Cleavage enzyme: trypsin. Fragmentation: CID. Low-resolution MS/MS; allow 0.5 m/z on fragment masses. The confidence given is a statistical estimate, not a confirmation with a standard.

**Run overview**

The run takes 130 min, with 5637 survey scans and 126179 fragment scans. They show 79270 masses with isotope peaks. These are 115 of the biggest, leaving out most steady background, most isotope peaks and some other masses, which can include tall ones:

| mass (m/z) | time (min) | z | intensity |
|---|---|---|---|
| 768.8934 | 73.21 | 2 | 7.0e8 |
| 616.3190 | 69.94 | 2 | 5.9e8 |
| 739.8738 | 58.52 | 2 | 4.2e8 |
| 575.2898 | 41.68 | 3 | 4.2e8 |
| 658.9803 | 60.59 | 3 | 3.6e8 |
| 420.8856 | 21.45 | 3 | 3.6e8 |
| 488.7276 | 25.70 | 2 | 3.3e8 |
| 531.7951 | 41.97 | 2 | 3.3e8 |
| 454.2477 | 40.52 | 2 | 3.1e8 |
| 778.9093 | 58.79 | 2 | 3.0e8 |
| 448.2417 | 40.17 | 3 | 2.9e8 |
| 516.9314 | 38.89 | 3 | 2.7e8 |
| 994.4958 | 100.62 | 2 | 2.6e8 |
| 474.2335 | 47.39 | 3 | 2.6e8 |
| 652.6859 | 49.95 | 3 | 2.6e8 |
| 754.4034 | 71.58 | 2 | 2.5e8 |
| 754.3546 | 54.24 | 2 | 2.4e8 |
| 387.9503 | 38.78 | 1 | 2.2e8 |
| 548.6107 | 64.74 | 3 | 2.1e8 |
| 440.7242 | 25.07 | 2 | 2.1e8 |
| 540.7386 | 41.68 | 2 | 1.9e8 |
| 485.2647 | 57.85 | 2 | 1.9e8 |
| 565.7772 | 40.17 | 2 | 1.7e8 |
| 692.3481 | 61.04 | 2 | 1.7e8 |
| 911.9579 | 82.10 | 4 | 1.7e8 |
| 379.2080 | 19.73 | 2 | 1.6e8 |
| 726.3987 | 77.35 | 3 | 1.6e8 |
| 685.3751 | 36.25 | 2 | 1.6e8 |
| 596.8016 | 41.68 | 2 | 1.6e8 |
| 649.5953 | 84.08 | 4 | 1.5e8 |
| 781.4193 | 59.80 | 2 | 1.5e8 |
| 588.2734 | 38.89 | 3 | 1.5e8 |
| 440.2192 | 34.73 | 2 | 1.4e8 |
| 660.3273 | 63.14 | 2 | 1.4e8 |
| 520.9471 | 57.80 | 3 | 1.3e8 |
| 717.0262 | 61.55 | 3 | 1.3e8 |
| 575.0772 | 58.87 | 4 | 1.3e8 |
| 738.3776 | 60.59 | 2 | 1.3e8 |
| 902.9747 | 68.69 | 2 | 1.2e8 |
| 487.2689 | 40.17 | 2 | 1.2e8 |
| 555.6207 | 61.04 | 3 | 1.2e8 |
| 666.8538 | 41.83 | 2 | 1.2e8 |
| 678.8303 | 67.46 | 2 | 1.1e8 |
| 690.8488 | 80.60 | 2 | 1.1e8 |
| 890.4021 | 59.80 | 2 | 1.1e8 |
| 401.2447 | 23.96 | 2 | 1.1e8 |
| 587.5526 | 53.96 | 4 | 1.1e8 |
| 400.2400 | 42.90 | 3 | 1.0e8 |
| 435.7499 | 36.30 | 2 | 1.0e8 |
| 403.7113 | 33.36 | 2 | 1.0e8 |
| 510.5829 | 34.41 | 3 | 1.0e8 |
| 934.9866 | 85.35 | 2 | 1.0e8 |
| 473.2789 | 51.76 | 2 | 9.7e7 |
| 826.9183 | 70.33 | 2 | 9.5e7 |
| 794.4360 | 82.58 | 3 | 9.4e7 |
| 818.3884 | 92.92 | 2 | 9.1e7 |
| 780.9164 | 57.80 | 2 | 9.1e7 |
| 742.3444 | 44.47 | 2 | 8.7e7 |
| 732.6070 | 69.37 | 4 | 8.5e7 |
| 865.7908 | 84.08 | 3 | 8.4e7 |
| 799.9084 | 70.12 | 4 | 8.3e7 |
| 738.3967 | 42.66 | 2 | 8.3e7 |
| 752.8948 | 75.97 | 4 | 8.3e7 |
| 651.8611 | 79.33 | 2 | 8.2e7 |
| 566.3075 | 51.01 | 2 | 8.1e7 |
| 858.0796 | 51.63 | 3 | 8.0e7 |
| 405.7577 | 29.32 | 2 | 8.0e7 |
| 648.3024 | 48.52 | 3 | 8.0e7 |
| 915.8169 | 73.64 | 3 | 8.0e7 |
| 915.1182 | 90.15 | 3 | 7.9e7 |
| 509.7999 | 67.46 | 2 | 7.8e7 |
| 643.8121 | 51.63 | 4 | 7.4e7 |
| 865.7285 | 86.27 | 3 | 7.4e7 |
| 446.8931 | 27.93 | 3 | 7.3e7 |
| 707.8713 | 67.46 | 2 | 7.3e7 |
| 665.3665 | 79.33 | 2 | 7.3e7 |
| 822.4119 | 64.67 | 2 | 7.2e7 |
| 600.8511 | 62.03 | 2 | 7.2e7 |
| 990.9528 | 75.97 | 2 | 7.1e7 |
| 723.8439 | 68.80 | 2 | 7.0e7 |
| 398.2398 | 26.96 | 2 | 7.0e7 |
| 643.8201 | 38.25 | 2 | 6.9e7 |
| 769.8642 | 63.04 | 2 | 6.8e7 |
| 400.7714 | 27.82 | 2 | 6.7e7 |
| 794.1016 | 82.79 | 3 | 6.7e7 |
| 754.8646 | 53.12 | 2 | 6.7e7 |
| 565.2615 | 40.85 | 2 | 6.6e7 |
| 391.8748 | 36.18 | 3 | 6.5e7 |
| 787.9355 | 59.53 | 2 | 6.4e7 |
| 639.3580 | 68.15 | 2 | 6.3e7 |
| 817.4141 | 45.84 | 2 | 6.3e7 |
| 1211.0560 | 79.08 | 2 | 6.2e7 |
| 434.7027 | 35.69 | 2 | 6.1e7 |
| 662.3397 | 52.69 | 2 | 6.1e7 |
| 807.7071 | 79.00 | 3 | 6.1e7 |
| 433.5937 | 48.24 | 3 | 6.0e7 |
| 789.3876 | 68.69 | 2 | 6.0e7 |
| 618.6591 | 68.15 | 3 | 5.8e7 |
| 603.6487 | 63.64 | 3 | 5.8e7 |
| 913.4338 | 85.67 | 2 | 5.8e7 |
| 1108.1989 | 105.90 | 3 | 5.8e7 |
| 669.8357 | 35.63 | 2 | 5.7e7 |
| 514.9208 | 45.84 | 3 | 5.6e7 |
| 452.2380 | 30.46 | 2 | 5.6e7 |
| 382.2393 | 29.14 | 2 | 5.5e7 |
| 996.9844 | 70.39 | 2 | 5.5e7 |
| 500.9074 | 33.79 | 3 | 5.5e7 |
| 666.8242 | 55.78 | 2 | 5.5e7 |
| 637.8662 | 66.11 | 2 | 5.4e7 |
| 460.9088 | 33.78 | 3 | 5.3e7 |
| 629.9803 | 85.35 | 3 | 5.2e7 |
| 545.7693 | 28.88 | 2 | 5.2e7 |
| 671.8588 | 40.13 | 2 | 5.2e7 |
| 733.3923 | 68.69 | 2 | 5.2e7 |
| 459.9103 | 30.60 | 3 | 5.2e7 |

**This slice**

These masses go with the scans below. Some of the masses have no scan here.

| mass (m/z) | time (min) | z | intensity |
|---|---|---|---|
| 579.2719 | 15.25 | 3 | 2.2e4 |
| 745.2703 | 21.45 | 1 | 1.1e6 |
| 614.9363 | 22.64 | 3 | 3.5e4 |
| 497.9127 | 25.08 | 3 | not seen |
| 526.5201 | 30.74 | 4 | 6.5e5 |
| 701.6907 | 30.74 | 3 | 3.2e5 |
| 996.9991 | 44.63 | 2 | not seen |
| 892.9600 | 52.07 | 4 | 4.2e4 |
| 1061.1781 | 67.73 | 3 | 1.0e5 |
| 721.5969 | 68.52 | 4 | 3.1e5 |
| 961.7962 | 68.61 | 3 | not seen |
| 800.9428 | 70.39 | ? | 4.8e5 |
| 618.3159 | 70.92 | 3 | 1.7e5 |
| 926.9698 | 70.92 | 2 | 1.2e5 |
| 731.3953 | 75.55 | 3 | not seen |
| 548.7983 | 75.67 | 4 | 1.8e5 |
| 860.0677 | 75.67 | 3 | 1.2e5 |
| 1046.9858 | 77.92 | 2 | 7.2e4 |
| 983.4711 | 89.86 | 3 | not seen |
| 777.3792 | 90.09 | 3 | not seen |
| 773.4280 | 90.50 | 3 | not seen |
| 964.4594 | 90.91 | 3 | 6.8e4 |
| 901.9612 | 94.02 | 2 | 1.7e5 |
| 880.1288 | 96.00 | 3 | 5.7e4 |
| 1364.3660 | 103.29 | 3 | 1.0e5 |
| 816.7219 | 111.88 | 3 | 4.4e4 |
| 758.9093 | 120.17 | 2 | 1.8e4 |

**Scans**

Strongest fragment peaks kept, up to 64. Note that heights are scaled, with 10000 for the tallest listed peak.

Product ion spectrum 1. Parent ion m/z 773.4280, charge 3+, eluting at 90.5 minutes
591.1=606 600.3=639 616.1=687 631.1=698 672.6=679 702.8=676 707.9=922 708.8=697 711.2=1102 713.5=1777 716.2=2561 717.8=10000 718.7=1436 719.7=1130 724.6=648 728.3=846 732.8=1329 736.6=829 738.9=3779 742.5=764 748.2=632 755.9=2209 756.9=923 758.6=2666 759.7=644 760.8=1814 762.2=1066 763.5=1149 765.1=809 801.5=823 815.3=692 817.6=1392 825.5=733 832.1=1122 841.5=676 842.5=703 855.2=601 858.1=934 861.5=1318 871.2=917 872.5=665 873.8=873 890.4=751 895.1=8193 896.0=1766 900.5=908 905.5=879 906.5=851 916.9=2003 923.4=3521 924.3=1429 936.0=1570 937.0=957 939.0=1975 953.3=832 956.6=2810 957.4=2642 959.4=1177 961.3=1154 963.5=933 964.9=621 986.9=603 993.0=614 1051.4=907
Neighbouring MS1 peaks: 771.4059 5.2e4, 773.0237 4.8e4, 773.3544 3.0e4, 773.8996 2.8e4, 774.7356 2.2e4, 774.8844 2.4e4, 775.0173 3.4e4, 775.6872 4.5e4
Assignment: QRRPLRPQVVTDDGQVPEVK via the M+1 peak, probability 50%
Annotation: y_14^2+ = 755.9; y_16^2+ = 890.4; b_16^2+ = 923.4; y_17^2+ = 939.0

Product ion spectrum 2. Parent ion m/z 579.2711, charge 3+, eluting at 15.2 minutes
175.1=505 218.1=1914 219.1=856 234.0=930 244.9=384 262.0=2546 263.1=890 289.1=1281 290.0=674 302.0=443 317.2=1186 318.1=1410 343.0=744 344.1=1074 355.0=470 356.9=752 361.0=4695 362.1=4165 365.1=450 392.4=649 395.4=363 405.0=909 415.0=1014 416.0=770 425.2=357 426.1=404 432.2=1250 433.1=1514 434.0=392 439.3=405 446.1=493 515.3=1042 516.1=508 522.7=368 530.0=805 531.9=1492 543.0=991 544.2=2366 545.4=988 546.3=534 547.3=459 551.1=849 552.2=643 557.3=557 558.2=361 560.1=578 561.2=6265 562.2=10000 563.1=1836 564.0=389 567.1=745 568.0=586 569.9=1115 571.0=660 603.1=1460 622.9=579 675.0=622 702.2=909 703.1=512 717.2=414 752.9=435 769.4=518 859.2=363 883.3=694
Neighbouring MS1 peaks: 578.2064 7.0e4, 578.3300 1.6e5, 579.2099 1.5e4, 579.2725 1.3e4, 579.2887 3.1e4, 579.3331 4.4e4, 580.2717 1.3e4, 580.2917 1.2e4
Assignment: FGQGAHHAAGQAGNEAGR, probability 85%
Annotation: y_1 = 175.1; y_4 = 432.2; b_9^2+ = 439.3; b_11^2+ = 531.9; y_12^2+ = 569.9; y_6 = 603.1; y_15^2+ = 702.2; b_16^2+ = 752.9

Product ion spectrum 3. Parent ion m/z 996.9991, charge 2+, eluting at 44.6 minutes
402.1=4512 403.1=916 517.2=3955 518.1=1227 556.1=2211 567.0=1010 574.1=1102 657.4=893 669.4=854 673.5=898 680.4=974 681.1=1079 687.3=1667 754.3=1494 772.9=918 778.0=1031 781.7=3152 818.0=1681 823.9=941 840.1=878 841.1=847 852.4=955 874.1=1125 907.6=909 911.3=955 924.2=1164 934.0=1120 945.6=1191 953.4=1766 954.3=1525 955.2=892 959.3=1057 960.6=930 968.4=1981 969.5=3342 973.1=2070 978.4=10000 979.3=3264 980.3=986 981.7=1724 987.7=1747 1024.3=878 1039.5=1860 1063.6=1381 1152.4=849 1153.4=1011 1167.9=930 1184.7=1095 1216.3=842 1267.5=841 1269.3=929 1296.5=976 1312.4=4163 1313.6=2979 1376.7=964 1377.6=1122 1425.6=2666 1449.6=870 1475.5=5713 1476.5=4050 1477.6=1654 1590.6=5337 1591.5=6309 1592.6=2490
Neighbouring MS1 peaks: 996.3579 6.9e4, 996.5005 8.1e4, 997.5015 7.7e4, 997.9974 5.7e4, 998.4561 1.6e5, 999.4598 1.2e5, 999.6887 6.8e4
Assignment: INMAHLC[+57.0215]IAGSHAVN[+0.9840]GVAR via the M+1 peak, probability 90%
Annotation: y_4 = 402.1; y_4 isotope = 403.1; y_5 = 517.2; y_5 isotope = 518.1; b_5 = 567.0; y_7 = 687.3; y_15^2+ = 781.7; b_7 = 840.1; y_9 = 911.3; b_8 = 953.4; y_10 = 968.4; precursor-H2O^2+ = 987.7; b_9 = 1024.3; y_11 = 1039.5; y_12 = 1152.4; y_13 = 1312.4; y_13 isotope = 1313.6; b_13 = 1376.7; y_14 = 1425.6; b_14 = 1475.5; b_14 isotope = 1476.5; b_15 = 1590.6; b_15 isotope = 1591.5

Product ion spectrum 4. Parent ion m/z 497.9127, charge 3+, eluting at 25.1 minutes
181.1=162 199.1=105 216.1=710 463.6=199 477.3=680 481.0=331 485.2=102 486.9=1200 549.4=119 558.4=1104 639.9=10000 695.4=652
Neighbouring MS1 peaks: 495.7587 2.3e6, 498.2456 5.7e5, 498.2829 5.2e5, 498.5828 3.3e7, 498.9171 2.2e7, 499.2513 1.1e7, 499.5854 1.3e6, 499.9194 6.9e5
Assignment: no confident match

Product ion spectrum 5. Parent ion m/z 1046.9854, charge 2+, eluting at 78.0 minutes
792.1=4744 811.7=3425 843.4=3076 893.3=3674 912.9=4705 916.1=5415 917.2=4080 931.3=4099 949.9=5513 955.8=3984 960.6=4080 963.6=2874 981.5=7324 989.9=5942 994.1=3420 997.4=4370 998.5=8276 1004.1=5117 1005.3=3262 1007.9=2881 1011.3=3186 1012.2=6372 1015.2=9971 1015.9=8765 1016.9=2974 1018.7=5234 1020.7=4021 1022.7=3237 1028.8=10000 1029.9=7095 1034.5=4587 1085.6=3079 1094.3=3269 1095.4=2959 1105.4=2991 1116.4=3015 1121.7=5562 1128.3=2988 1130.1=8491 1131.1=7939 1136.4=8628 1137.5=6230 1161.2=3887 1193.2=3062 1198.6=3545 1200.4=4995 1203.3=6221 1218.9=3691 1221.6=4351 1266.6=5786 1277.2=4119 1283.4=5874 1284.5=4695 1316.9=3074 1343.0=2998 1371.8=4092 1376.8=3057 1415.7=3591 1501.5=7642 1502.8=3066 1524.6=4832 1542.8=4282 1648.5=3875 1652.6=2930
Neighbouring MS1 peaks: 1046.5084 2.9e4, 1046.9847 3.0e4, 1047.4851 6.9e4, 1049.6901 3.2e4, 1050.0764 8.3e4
Assignment: GSSNVFSMFDQTQIQEFK, probability 99%
Annotation: y_7 = 893.3; y_15^2+ = 931.3; y_9 = 1136.4; y_9 isotope = 1137.5; y_10 = 1283.4; y_10 isotope = 1284.5; y_12 = 1501.5; y_13 = 1648.5; b_15-H2O = 1652.6

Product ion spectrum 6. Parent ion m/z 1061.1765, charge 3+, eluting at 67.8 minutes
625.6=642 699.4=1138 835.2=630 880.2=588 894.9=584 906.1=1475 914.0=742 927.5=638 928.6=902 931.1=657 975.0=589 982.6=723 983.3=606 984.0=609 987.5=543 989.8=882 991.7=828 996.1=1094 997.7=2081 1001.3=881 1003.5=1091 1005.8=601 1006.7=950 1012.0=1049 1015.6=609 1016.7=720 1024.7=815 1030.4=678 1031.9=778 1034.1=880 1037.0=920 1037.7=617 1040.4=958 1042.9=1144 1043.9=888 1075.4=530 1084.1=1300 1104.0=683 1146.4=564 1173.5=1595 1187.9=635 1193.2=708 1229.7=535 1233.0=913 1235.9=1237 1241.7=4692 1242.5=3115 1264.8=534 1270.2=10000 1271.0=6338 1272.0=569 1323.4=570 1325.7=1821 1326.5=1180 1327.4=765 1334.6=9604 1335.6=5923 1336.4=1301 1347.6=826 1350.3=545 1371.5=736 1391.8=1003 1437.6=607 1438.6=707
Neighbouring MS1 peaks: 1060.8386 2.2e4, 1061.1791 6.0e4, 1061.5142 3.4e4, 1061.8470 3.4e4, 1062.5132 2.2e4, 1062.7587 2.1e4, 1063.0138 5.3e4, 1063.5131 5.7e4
Assignment: GDIN[+0.9840]IEGPSMNIEGPELNVEC[+57.0215]PEGSLKGPK, probability 45% / GDINIEGPSMNIEGPELNVEC[+57.0215]PEGSLKGPK via the M+1 peak, probability 5%
Annotation, assuming the first: y_17^2+ = 906.1; y_20^2+ = 1084.1; y_22^2+ = 1193.2; y_23^2+ = 1241.7; y_24^2+ = 1270.2; y_25-H2O^2+ = 1325.7; y_25^2+ = 1334.6; b_13 = 1371.5

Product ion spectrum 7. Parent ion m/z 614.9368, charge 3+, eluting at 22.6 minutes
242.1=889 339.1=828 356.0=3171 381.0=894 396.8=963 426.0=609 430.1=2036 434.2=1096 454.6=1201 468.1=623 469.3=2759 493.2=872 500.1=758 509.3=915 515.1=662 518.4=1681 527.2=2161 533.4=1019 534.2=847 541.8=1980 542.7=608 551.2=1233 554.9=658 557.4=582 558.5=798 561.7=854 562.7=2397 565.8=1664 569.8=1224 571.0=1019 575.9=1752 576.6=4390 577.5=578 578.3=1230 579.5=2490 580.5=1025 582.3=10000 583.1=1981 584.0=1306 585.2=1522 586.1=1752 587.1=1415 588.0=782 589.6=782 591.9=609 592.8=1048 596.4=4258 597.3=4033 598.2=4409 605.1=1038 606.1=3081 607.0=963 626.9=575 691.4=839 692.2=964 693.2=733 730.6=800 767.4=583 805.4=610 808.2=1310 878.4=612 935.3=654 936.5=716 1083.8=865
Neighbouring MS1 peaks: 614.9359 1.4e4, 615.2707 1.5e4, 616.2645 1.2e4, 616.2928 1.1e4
Assignment: KRHS[+79.9663]GDFGADAQGAMSK, probability 85%
Annotation: b_8-H3PO4^2+ = 434.2; b_7^2+ = 454.6; y_10^2+ = 468.1; y_5 = 493.2; b_10-H3PO4^2+ = 527.2; y_11^2+ = 541.8; b_11-H3PO4^2+ = 562.7; b_10^2+ = 576.6; precursor-H3PO4^3+ = 582.3; b_12-H3PO4^2+ = 626.9; y_7 = 692.2; b_15^2+ = 805.4; y_9 = 878.4; y_10 = 935.3

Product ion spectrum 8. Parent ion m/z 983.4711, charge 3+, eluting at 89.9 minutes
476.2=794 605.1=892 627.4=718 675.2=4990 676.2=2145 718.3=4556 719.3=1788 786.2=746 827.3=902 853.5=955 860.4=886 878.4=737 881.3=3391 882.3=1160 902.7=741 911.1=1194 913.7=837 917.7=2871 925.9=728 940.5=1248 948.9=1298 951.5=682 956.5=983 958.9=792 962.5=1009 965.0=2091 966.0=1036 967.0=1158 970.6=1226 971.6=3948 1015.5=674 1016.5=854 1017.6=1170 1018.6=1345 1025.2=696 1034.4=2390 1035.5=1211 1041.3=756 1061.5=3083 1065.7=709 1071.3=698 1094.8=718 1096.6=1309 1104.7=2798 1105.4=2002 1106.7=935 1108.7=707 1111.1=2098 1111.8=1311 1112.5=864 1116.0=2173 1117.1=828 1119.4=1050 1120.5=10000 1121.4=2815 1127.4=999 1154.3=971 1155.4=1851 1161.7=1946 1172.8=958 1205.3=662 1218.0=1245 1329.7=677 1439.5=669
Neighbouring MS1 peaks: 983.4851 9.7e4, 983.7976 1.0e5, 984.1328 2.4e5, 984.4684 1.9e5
Assignment: SAILEILSSTVEDSGQYNC[+57.0215]YIENASGK, probability 99%
Annotation: y_5 = 476.2; y_6 = 605.1; b_6 = 627.4; y_7 = 718.3; y_7 isotope = 719.3; b_8 = 827.3; y_15^2+ = 853.5; y_8 = 881.3; y_8 isotope = 882.3; y_16^2+ = 917.7; b_10 = 1015.5; b_19^2+ = 1034.4; y_9 = 1041.3; y_19^2+ = 1061.5; b_11-H2O or y_20-NH3^2+ = 1096.6; b_20^2+ = 1116.0; y_10 = 1155.4; y_21^2+ = 1161.7; b_21^2+ = 1172.8; y_22^2+ = 1218.0; b_24^2+ = 1329.7

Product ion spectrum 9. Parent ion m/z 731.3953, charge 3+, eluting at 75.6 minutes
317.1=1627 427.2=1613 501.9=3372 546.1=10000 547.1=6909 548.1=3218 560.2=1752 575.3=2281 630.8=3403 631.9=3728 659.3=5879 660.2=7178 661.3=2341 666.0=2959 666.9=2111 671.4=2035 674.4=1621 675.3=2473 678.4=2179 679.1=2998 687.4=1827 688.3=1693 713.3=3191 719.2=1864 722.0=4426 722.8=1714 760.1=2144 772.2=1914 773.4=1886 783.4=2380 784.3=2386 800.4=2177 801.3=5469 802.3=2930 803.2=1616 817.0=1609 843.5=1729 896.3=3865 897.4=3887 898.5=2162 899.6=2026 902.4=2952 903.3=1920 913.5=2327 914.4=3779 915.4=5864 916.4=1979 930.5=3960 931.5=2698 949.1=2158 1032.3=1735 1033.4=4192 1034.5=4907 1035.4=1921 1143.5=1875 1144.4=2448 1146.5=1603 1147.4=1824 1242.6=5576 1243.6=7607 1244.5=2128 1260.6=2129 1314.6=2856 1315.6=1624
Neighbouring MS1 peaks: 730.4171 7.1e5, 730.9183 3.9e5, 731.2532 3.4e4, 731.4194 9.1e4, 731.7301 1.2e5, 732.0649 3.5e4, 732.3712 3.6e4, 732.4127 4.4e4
Assignment: TGHVEIVEHFLSLGLDINAK, probability 90%
Annotation: y_4-H2O = 427.2; b_9^2+ = 501.9; y_5 = 560.2; b_10^2+ = 575.3; b_11^2+ = 631.9; b_18^3+ = 659.3; b_12^2+ = 675.3; b_15^2+ = 817.0; y_8 = 843.5; y_9-NH3 = 913.5; y_9 = 930.5; y_9 isotope = 931.5; y_17^2+ = 949.1

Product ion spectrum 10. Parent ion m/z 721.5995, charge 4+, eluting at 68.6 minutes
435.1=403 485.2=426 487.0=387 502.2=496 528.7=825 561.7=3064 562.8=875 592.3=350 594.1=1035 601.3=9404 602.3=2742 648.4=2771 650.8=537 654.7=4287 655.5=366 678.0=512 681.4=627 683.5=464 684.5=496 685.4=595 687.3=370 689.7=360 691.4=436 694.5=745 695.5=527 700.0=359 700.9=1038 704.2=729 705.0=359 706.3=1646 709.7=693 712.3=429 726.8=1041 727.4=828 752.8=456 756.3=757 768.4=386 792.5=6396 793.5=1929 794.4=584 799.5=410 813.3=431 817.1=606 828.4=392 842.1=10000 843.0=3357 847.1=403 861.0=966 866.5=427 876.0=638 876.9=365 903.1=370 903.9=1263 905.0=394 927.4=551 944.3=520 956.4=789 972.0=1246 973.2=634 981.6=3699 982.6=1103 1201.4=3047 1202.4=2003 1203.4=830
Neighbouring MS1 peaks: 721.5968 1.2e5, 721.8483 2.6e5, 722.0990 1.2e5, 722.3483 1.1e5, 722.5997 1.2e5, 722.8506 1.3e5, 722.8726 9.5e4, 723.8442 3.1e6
Assignment: LDREEIKPVMALGMVPMC[+57.0215]SYQMER, probability 99%
Annotation: y_3 = 435.1; b_14^3+ = 528.7; b_15^3+ = 561.7; b_16^3+ = 594.1; y_9^2+ = 601.3; b_13^2+ = 726.8; b_6 = 756.3; b_14^2+ = 792.5; y_6 = 813.3; b_15^2+ = 842.1; b_22^3+ = 861.0; b_7-H2O = 866.5; b_23^3+ = 903.9; b_8 = 981.6; b_8 isotope = 982.6; y_9 = 1201.4; y_9 isotope = 1202.4

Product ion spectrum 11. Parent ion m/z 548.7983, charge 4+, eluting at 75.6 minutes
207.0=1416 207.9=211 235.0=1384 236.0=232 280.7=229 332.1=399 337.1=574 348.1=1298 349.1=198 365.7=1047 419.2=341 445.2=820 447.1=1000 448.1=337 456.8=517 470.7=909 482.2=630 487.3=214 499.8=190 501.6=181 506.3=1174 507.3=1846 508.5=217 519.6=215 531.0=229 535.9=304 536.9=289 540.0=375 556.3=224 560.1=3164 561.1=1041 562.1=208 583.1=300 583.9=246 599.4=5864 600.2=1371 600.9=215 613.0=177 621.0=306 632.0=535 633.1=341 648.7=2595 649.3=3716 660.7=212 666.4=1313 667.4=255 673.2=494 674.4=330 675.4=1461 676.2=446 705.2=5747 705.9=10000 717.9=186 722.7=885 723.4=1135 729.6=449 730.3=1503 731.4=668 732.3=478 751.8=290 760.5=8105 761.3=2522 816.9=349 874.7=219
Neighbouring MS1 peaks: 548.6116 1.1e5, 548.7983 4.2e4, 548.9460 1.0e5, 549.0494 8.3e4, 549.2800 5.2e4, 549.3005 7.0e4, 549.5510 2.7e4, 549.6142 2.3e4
Same neutral mass as scan 9, at another charge and at about the same time. Recurring here: scan 9's b_12^2+, b_15^2+ and y_5.
Assignment: TGHVEIVEHFLSLGLDINAK, probability 99%
Annotation: y_3 = 332.1; y_7^2+ = 365.7; y_4 = 445.2; y_5 = 560.1; y_5 isotope = 561.1; b_12-H2O^2+ = 666.4; y_6 = 673.2; b_12^2+ = 675.4; b_13-H2O^2+ = 722.7; y_7 = 730.3; y_7 isotope = 731.4; b_14^2+ = 760.5; b_15^2+ = 816.9

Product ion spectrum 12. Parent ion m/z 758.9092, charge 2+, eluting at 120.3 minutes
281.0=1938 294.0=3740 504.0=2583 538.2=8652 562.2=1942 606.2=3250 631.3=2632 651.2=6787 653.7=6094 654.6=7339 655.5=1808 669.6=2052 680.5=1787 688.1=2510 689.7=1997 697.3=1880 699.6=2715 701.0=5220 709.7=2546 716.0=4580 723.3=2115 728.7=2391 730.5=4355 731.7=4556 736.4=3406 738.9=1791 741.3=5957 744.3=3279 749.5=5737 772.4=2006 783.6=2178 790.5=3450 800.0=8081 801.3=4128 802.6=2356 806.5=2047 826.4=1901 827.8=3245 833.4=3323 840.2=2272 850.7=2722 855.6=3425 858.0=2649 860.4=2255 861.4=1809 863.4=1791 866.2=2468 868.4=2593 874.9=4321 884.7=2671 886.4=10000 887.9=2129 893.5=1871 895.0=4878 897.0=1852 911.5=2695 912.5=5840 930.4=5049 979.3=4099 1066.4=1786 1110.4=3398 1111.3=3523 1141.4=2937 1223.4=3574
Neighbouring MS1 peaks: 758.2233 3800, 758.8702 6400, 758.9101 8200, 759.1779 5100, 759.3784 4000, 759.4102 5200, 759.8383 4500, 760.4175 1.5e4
Assignment: LDFTEFLLMIFK, probability 90% / LDFTEFILMIFK, probability 10%
The I/L forms fit the peaks equally well.
Annotation, assuming the first: y_2 = 294.0; y_4 = 538.2; b_5 = 606.2; y_5 = 651.2; precursor-H2O^2+ = 749.5; b_7 = 866.2; y_7 = 911.5; b_8 = 979.3; b_9 = 1110.4; y_9 = 1141.4; b_10 = 1223.4

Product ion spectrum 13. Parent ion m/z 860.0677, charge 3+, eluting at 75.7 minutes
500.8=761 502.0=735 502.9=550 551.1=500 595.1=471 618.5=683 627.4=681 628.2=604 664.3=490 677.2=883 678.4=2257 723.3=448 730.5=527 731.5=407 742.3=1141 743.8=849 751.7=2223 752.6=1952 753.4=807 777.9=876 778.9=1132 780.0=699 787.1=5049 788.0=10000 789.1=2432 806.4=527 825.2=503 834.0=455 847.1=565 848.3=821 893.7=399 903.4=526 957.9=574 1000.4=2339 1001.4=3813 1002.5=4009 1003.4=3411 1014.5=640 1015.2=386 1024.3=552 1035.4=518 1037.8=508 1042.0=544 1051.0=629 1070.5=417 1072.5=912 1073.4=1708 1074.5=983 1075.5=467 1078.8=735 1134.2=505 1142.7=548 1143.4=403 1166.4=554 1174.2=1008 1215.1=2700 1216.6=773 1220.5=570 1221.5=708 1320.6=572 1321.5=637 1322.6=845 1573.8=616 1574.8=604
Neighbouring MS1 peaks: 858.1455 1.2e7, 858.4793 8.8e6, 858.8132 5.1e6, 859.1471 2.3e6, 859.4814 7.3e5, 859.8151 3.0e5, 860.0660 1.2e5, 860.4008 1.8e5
Assignment: RAGAEGSSNVFSMFDQ[+0.9840]TQIQEFK, probability 15% / RAGAEGSSNVFSMFDQTQ[+0.9840]IQEFK, probability 10% / RAGAEGSSN[+0.9840]VFSMFDQTQIQEFK, probability 10%
The site of the modification is ambiguous.
Annotation, assuming the first: y_5 = 664.3; y_12^2+ = 751.7; b_15^2+ = 778.9; b_18^2+ = 957.9; b_19^2+ = 1014.5; b_20^2+ = 1078.8; b_22^2+ = 1216.6

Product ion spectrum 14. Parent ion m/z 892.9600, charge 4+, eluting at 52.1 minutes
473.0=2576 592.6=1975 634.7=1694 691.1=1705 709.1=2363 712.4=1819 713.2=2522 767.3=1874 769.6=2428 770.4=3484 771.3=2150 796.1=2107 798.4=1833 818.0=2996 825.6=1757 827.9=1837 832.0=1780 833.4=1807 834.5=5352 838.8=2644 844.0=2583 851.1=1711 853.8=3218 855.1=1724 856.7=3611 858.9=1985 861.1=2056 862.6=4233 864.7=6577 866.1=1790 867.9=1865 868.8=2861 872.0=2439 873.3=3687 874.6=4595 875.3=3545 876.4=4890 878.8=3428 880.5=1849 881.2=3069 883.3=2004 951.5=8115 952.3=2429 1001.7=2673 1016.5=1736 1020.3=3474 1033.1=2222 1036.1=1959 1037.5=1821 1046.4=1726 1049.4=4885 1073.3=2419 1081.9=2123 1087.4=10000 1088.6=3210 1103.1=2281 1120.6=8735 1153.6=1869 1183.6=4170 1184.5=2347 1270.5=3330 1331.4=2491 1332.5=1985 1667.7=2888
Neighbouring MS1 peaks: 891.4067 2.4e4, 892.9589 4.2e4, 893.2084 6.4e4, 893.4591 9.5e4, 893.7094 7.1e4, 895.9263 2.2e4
Assignment: LPVNSGVEVEREDNEPPPLQVSPTSKPTVPNDK, probability 90%
Annotation: y_4 = 473.0; y_18^3+ = 634.7; y_7 = 770.4; y_7 isotope = 771.3; b_15^2+ = 834.5; b_16^2+ = 883.3; y_18^2+ = 951.5; y_19^2+ = 1016.5; y_28^3+ = 1020.3; b_29^3+ = 1033.1; y_29^3+ = 1049.4; y_20^2+ = 1073.3; y_30^3+ = 1087.4; y_11 = 1183.6; y_11 isotope = 1184.5; y_12 = 1270.5; b_15 = 1667.7

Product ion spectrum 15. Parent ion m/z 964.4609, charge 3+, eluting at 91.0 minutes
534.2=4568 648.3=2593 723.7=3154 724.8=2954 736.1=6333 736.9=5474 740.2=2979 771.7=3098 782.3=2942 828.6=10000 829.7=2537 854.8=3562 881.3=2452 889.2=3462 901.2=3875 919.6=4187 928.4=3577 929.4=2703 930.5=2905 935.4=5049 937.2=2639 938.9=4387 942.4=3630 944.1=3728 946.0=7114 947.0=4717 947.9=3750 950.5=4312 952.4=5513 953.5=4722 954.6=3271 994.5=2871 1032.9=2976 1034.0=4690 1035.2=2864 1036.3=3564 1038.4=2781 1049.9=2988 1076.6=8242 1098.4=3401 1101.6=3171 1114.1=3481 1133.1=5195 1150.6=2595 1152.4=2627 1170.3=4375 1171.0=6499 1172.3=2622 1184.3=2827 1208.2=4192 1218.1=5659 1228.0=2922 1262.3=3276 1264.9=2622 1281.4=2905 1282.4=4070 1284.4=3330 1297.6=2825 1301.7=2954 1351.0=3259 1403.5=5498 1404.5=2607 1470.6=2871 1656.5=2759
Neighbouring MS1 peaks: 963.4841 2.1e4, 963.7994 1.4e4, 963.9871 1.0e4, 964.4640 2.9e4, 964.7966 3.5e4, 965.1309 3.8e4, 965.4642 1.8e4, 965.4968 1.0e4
Relative to scan 8, the neutral mass is about 57.03 Da lighter. The peaks in common include that scan's y_8. Moved by the same mass, divided by the ion's charge: scan 8's y_10 to 1098.4, y_19^2+ to 1032.9, y_21^2+ to 1133.1.
Assignment: SAILEILSSTVEDSGQYNCYIENASGK, probability 90%
Annotation: b_14^2+ or y_13^2+ = 723.7; b_7 = 740.2; y_8 = 881.3; y_17^2+ = 938.9; y_19^2+ = 1032.9; y_20^2+ = 1076.6; y_10 = 1098.4; y_21^2+ = 1133.1

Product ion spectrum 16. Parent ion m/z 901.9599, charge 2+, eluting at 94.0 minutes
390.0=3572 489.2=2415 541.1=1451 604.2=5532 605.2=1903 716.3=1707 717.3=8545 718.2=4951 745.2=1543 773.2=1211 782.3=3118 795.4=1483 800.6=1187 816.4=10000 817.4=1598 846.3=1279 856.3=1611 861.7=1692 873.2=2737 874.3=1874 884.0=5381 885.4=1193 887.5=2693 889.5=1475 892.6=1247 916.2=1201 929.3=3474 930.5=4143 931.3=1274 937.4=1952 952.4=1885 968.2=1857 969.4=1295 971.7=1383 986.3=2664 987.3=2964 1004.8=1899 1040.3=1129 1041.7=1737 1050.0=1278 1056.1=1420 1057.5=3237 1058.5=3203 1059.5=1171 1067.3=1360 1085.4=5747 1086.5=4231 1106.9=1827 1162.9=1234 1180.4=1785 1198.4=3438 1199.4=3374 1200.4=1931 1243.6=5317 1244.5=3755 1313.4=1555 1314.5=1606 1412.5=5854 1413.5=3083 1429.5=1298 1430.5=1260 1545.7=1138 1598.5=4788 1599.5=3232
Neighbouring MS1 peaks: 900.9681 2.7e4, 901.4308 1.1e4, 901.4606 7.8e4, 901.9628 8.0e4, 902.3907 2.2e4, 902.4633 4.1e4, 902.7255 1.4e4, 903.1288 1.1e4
Assignment: GLSDGEWQLVLN[+0.9840]VWGK via the M+1 peak, probability 85%
Annotation: y_3 = 390.0; y_4 = 489.2; b_6-H2O = 541.1; y_5 = 604.2; y_5 isotope = 605.2; y_6 = 717.3; y_6 isotope = 718.2; b_7 = 745.2; y_7 or y_14^2+ = 816.4; b_8-NH3 = 856.3; b_8 = 873.2; b_8 isotope = 874.3; precursor-H2O^2+ = 892.6; y_8 = 929.3; b_9-H2O = 968.2; b_9-H2O isotope = 969.4; b_9 = 986.3; y_9 = 1057.5; b_10-H2O = 1067.3; b_10 = 1085.4; b_10 isotope = 1086.5; b_11 = 1198.4; y_10 = 1243.6; y_10 isotope = 1244.5; b_12 = 1313.4; b_12 isotope = 1314.5; b_13 = 1412.5; b_13 isotope = 1413.5; y_12 = 1429.5; y_12 isotope = 1430.5; b_14 = 1598.5; b_14 isotope = 1599.5

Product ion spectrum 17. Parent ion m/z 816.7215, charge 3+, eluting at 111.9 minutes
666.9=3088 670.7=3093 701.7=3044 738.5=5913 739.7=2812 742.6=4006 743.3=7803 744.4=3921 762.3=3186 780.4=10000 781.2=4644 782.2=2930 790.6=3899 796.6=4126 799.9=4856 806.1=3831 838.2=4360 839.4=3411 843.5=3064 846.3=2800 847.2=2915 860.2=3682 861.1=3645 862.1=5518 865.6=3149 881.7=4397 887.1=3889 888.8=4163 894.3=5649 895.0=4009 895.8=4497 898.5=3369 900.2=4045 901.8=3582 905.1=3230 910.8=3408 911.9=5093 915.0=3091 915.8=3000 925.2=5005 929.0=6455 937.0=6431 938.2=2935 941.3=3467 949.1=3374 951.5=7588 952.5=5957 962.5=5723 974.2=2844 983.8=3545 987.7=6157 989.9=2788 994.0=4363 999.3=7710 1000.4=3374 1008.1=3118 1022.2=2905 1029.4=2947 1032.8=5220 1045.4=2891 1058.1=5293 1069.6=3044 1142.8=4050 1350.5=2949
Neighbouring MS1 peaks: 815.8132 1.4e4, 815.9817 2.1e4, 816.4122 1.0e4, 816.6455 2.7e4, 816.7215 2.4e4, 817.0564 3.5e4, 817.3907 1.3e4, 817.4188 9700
Assignment: VN[+0.9840]AEGTVDTVFSEVC[+57.0215]TYLDSLK, probability 45%
Annotation: y_6 = 738.5; y_6 isotope = 739.7; b_16-H2O^2+ = 847.2; b_10 = 987.7

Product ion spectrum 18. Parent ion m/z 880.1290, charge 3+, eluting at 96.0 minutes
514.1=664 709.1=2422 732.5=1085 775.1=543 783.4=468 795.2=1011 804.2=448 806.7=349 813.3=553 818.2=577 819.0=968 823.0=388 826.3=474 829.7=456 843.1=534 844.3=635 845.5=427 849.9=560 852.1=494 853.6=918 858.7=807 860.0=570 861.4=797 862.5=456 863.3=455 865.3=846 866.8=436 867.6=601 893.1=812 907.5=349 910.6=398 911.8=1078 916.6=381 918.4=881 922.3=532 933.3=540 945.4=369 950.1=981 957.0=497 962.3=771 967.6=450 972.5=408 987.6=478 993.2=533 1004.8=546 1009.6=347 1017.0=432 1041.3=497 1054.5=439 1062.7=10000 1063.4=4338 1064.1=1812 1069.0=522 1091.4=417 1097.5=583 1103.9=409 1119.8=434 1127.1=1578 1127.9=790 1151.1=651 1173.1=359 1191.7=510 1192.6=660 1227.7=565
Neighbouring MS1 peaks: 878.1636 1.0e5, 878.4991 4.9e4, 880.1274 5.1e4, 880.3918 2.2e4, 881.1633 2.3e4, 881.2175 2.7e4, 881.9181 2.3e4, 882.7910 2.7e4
Assignment: none found

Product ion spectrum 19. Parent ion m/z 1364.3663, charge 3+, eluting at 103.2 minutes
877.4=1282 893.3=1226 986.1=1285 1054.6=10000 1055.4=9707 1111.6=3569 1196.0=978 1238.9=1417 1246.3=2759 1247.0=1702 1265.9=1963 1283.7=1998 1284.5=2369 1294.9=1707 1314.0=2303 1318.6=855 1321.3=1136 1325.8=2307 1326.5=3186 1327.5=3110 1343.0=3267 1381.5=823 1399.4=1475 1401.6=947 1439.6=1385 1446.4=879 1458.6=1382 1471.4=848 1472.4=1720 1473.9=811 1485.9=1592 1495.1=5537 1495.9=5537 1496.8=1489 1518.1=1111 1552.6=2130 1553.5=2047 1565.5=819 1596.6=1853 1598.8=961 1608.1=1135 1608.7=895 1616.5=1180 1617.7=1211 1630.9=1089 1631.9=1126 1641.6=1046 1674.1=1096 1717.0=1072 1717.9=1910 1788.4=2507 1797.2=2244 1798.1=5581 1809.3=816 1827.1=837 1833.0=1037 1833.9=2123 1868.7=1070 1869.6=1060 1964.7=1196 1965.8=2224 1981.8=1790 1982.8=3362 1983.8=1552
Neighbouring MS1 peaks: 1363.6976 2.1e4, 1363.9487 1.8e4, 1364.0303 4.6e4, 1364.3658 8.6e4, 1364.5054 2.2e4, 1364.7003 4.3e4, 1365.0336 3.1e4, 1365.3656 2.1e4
Assignment: LQIAAC[+57.0215]SNQDPLQGTTGLIPLLGIDVWEHAYYLQ[+0.9840]YK via the M+1 peak, probability 50% / LQIAAC[+57.0215]SNQ[+0.9840]DPLQGTTGLIPLLGIDVWEHAYYLQYK via the M+1 peak, probability 25%
Annotation, assuming the first: y_18^2+ = 1111.6; y_33^3+ = 1246.3; a_12 or y_34^3+ = 1283.7; y_23^2+ or y_35^3+ = 1326.5; y_10 = 1401.6; b_13 = 1439.6; y_26^2+ = 1495.1; y_29^2+ = 1674.1; y_30^2+ = 1717.9; y_32^2+ = 1833.0; y_33^2+ or b_18 = 1868.7

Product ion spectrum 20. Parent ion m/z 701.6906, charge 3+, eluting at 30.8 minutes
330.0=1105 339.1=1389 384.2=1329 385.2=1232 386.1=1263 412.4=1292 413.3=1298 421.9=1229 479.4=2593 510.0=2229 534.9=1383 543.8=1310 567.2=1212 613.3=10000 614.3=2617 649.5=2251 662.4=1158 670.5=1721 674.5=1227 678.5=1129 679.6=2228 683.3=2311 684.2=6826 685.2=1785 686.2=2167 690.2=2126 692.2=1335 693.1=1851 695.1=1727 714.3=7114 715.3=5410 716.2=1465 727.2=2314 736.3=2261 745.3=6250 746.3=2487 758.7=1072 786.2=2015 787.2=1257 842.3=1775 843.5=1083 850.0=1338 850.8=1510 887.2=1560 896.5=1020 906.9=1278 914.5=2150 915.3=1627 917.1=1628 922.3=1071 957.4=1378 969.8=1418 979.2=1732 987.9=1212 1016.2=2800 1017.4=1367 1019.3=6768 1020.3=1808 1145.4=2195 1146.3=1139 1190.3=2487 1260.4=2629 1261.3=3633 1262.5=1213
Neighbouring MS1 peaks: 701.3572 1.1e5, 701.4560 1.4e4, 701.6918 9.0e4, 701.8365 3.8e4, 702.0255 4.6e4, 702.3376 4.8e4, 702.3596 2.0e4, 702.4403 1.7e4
Assignment: IRDQMAATEQ[+0.9840]DKTPLQQK via the M+1 peak, probability 85%
Annotation: y_8^2+ = 479.4; y_9^2+ = 543.8; y_5 = 613.3; y_5 isotope = 614.3; y_6 = 714.3; b_13-H2O^2+ = 736.3; b_13^2+ = 745.3; b_7 = 786.2; b_7 isotope = 787.2; y_7 = 842.3; y_7 isotope = 843.5; b_8 = 887.2; b_16^2+ = 914.5; y_16^2+ = 917.1; y_8 = 957.4; b_10 = 1145.4; b_10 isotope = 1146.3; b_11 = 1260.4

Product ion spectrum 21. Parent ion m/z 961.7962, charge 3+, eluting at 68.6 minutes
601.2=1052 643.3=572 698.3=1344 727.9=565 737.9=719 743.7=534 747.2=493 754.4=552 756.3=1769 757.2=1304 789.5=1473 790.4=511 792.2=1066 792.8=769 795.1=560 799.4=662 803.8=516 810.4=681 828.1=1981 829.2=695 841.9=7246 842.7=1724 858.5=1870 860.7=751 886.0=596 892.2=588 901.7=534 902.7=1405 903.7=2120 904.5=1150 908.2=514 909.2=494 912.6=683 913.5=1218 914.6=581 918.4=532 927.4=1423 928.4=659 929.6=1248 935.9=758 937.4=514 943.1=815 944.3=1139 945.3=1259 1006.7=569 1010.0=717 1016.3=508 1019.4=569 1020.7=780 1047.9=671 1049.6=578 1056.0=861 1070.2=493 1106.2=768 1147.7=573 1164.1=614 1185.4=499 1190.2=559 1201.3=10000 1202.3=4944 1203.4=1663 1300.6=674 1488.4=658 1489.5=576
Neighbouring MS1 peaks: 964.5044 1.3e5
The same neutral mass as scan 10, at another charge and at about the same time. The peaks in common include scan 10's b_6, b_15^2+, y_9 and y_9^2+.
Assignment: LDREEIKPVMALGMVPMC[+57.0215]SYQMER, probability 90%
Annotation: y_9^2+ = 601.2; b_5 = 643.3; b_12^2+ = 698.3; b_6 = 756.3; b_15^2+ = 841.9; y_15^2+ = 902.7; y_16-H2O^2+ = 943.1; y_18-NH3^2+ or y_18-H2O^2+ = 1056.0; y_9 = 1201.3; y_9 isotope = 1202.3; y_10 = 1300.6

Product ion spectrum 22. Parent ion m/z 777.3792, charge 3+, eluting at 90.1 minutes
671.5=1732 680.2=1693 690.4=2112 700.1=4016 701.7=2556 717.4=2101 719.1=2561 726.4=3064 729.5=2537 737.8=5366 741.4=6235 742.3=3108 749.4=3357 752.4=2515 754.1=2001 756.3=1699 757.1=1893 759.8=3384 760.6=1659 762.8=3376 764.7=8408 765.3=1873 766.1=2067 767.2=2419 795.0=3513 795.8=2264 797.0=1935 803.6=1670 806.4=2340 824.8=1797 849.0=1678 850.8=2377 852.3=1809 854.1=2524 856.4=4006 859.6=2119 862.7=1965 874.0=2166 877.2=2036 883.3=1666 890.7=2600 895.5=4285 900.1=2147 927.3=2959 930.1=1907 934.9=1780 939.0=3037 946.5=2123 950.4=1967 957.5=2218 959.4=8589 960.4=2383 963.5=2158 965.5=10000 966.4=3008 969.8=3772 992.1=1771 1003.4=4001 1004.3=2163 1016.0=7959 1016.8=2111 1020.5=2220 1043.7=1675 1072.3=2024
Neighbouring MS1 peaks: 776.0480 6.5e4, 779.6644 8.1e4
Assignment: DEESYTVFKDLFDPIIQDR, probability 99%
Annotation: b_12^2+ = 737.8; y_6 = 741.4; y_6 isotope = 742.3; y_12^2+ = 754.1; y_13^2+ = 803.6; y_14^2+ = 854.1; y_7 = 856.4; y_8 = 1003.4; y_8 isotope = 1004.3; y_17^2+ = 1043.7

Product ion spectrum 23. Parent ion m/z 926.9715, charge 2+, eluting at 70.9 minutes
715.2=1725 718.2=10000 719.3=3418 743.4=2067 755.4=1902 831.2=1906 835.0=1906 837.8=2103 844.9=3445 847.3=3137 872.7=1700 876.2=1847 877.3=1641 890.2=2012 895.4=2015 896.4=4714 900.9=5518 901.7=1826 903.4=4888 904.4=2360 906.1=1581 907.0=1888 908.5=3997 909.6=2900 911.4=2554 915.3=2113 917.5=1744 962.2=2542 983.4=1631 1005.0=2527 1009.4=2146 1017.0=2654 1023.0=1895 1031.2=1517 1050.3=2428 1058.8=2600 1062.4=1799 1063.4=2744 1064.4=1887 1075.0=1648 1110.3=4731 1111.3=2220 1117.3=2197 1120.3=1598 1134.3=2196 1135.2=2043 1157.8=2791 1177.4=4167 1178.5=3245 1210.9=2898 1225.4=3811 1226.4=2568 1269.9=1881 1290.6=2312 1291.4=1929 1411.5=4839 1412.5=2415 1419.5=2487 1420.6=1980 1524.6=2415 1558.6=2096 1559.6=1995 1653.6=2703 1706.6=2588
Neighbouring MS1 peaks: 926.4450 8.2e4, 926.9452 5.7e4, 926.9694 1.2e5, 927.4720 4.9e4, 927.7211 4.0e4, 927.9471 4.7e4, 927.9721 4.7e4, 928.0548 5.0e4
Assignment: AKELWDTLYQLETDK, probability 99%
Annotation: a_6 or y_6-H2O = 715.2; b_6 = 743.4; y_7 = 896.4; y_8 = 1009.4; y_9 = 1110.3; y_9 isotope = 1111.3; b_9 = 1120.3; y_10 = 1225.4; y_10 isotope = 1226.4; y_11 = 1411.5; y_11 isotope = 1412.5; y_12 = 1524.6; y_13 = 1653.6; b_14 = 1706.6

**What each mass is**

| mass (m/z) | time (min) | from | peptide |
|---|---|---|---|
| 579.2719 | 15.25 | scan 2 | FGQGAHHAAGQAGNEAGR |
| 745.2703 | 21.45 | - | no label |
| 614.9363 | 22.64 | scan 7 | KRHS[+79.9663]GDFGADAQGAMSK |
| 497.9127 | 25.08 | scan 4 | no label |
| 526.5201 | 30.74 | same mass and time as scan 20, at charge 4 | IRDQMAATEQ[+0.9840]DKTPLQQK via the M+1 peak |
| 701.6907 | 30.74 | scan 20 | IRDQMAATEQ[+0.9840]DKTPLQQK via the M+1 peak |
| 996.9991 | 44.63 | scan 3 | INMAHLC[+57.0215]IAGSHAVN[+0.9840]GVAR via the M+1 peak |
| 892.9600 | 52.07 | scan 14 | LPVNSGVEVEREDNEPPPLQVSPTSKPTVPNDK |
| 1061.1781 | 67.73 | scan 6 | GDIN[+0.9840]IEGPSMNIEGPELNVEC[+57.0215]PEGSLKGPK (only a guess) |
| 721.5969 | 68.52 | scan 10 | LDREEIKPVMALGMVPMC[+57.0215]SYQMER |
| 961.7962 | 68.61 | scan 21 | LDREEIKPVMALGMVPMC[+57.0215]SYQMER |
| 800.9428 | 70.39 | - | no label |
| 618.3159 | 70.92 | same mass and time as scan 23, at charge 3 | AKELWDTLYQLETDK |
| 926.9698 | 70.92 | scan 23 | AKELWDTLYQLETDK |
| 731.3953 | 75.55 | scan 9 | TGHVEIVEHFLSLGLDINAK |
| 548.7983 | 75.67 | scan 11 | TGHVEIVEHFLSLGLDINAK |
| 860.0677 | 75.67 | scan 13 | RAGAEGSSNVFSMFDQ[+0.9840]TQIQEFK (only a guess) |
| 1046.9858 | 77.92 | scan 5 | GSSNVFSMFDQTQIQEFK |
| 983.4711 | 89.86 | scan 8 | SAILEILSSTVEDSGQYNC[+57.0215]YIENASGK |
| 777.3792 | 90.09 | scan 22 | DEESYTVFKDLFDPIIQDR |
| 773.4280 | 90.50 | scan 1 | QRRPLRPQVVTDDGQVPEVK via the M+1 peak (only a guess) |
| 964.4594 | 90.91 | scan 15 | SAILEILSSTVEDSGQYNCYIENASGK |
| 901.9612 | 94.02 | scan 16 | GLSDGEWQLVLN[+0.9840]VWGK via the M+1 peak |
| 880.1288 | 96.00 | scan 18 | no label |
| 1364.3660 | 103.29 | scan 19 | LQIAAC[+57.0215]SNQDPLQGTTGLIPLLGIDVWEHAYYLQ[+0.9840]YK via the M+1 peak (uncertain) |
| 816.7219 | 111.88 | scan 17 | VN[+0.9840]AEGTVDTVFSEVC[+57.0215]TYLDSLK (only a guess) |
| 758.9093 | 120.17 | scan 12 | LDFTEFLLMIFK |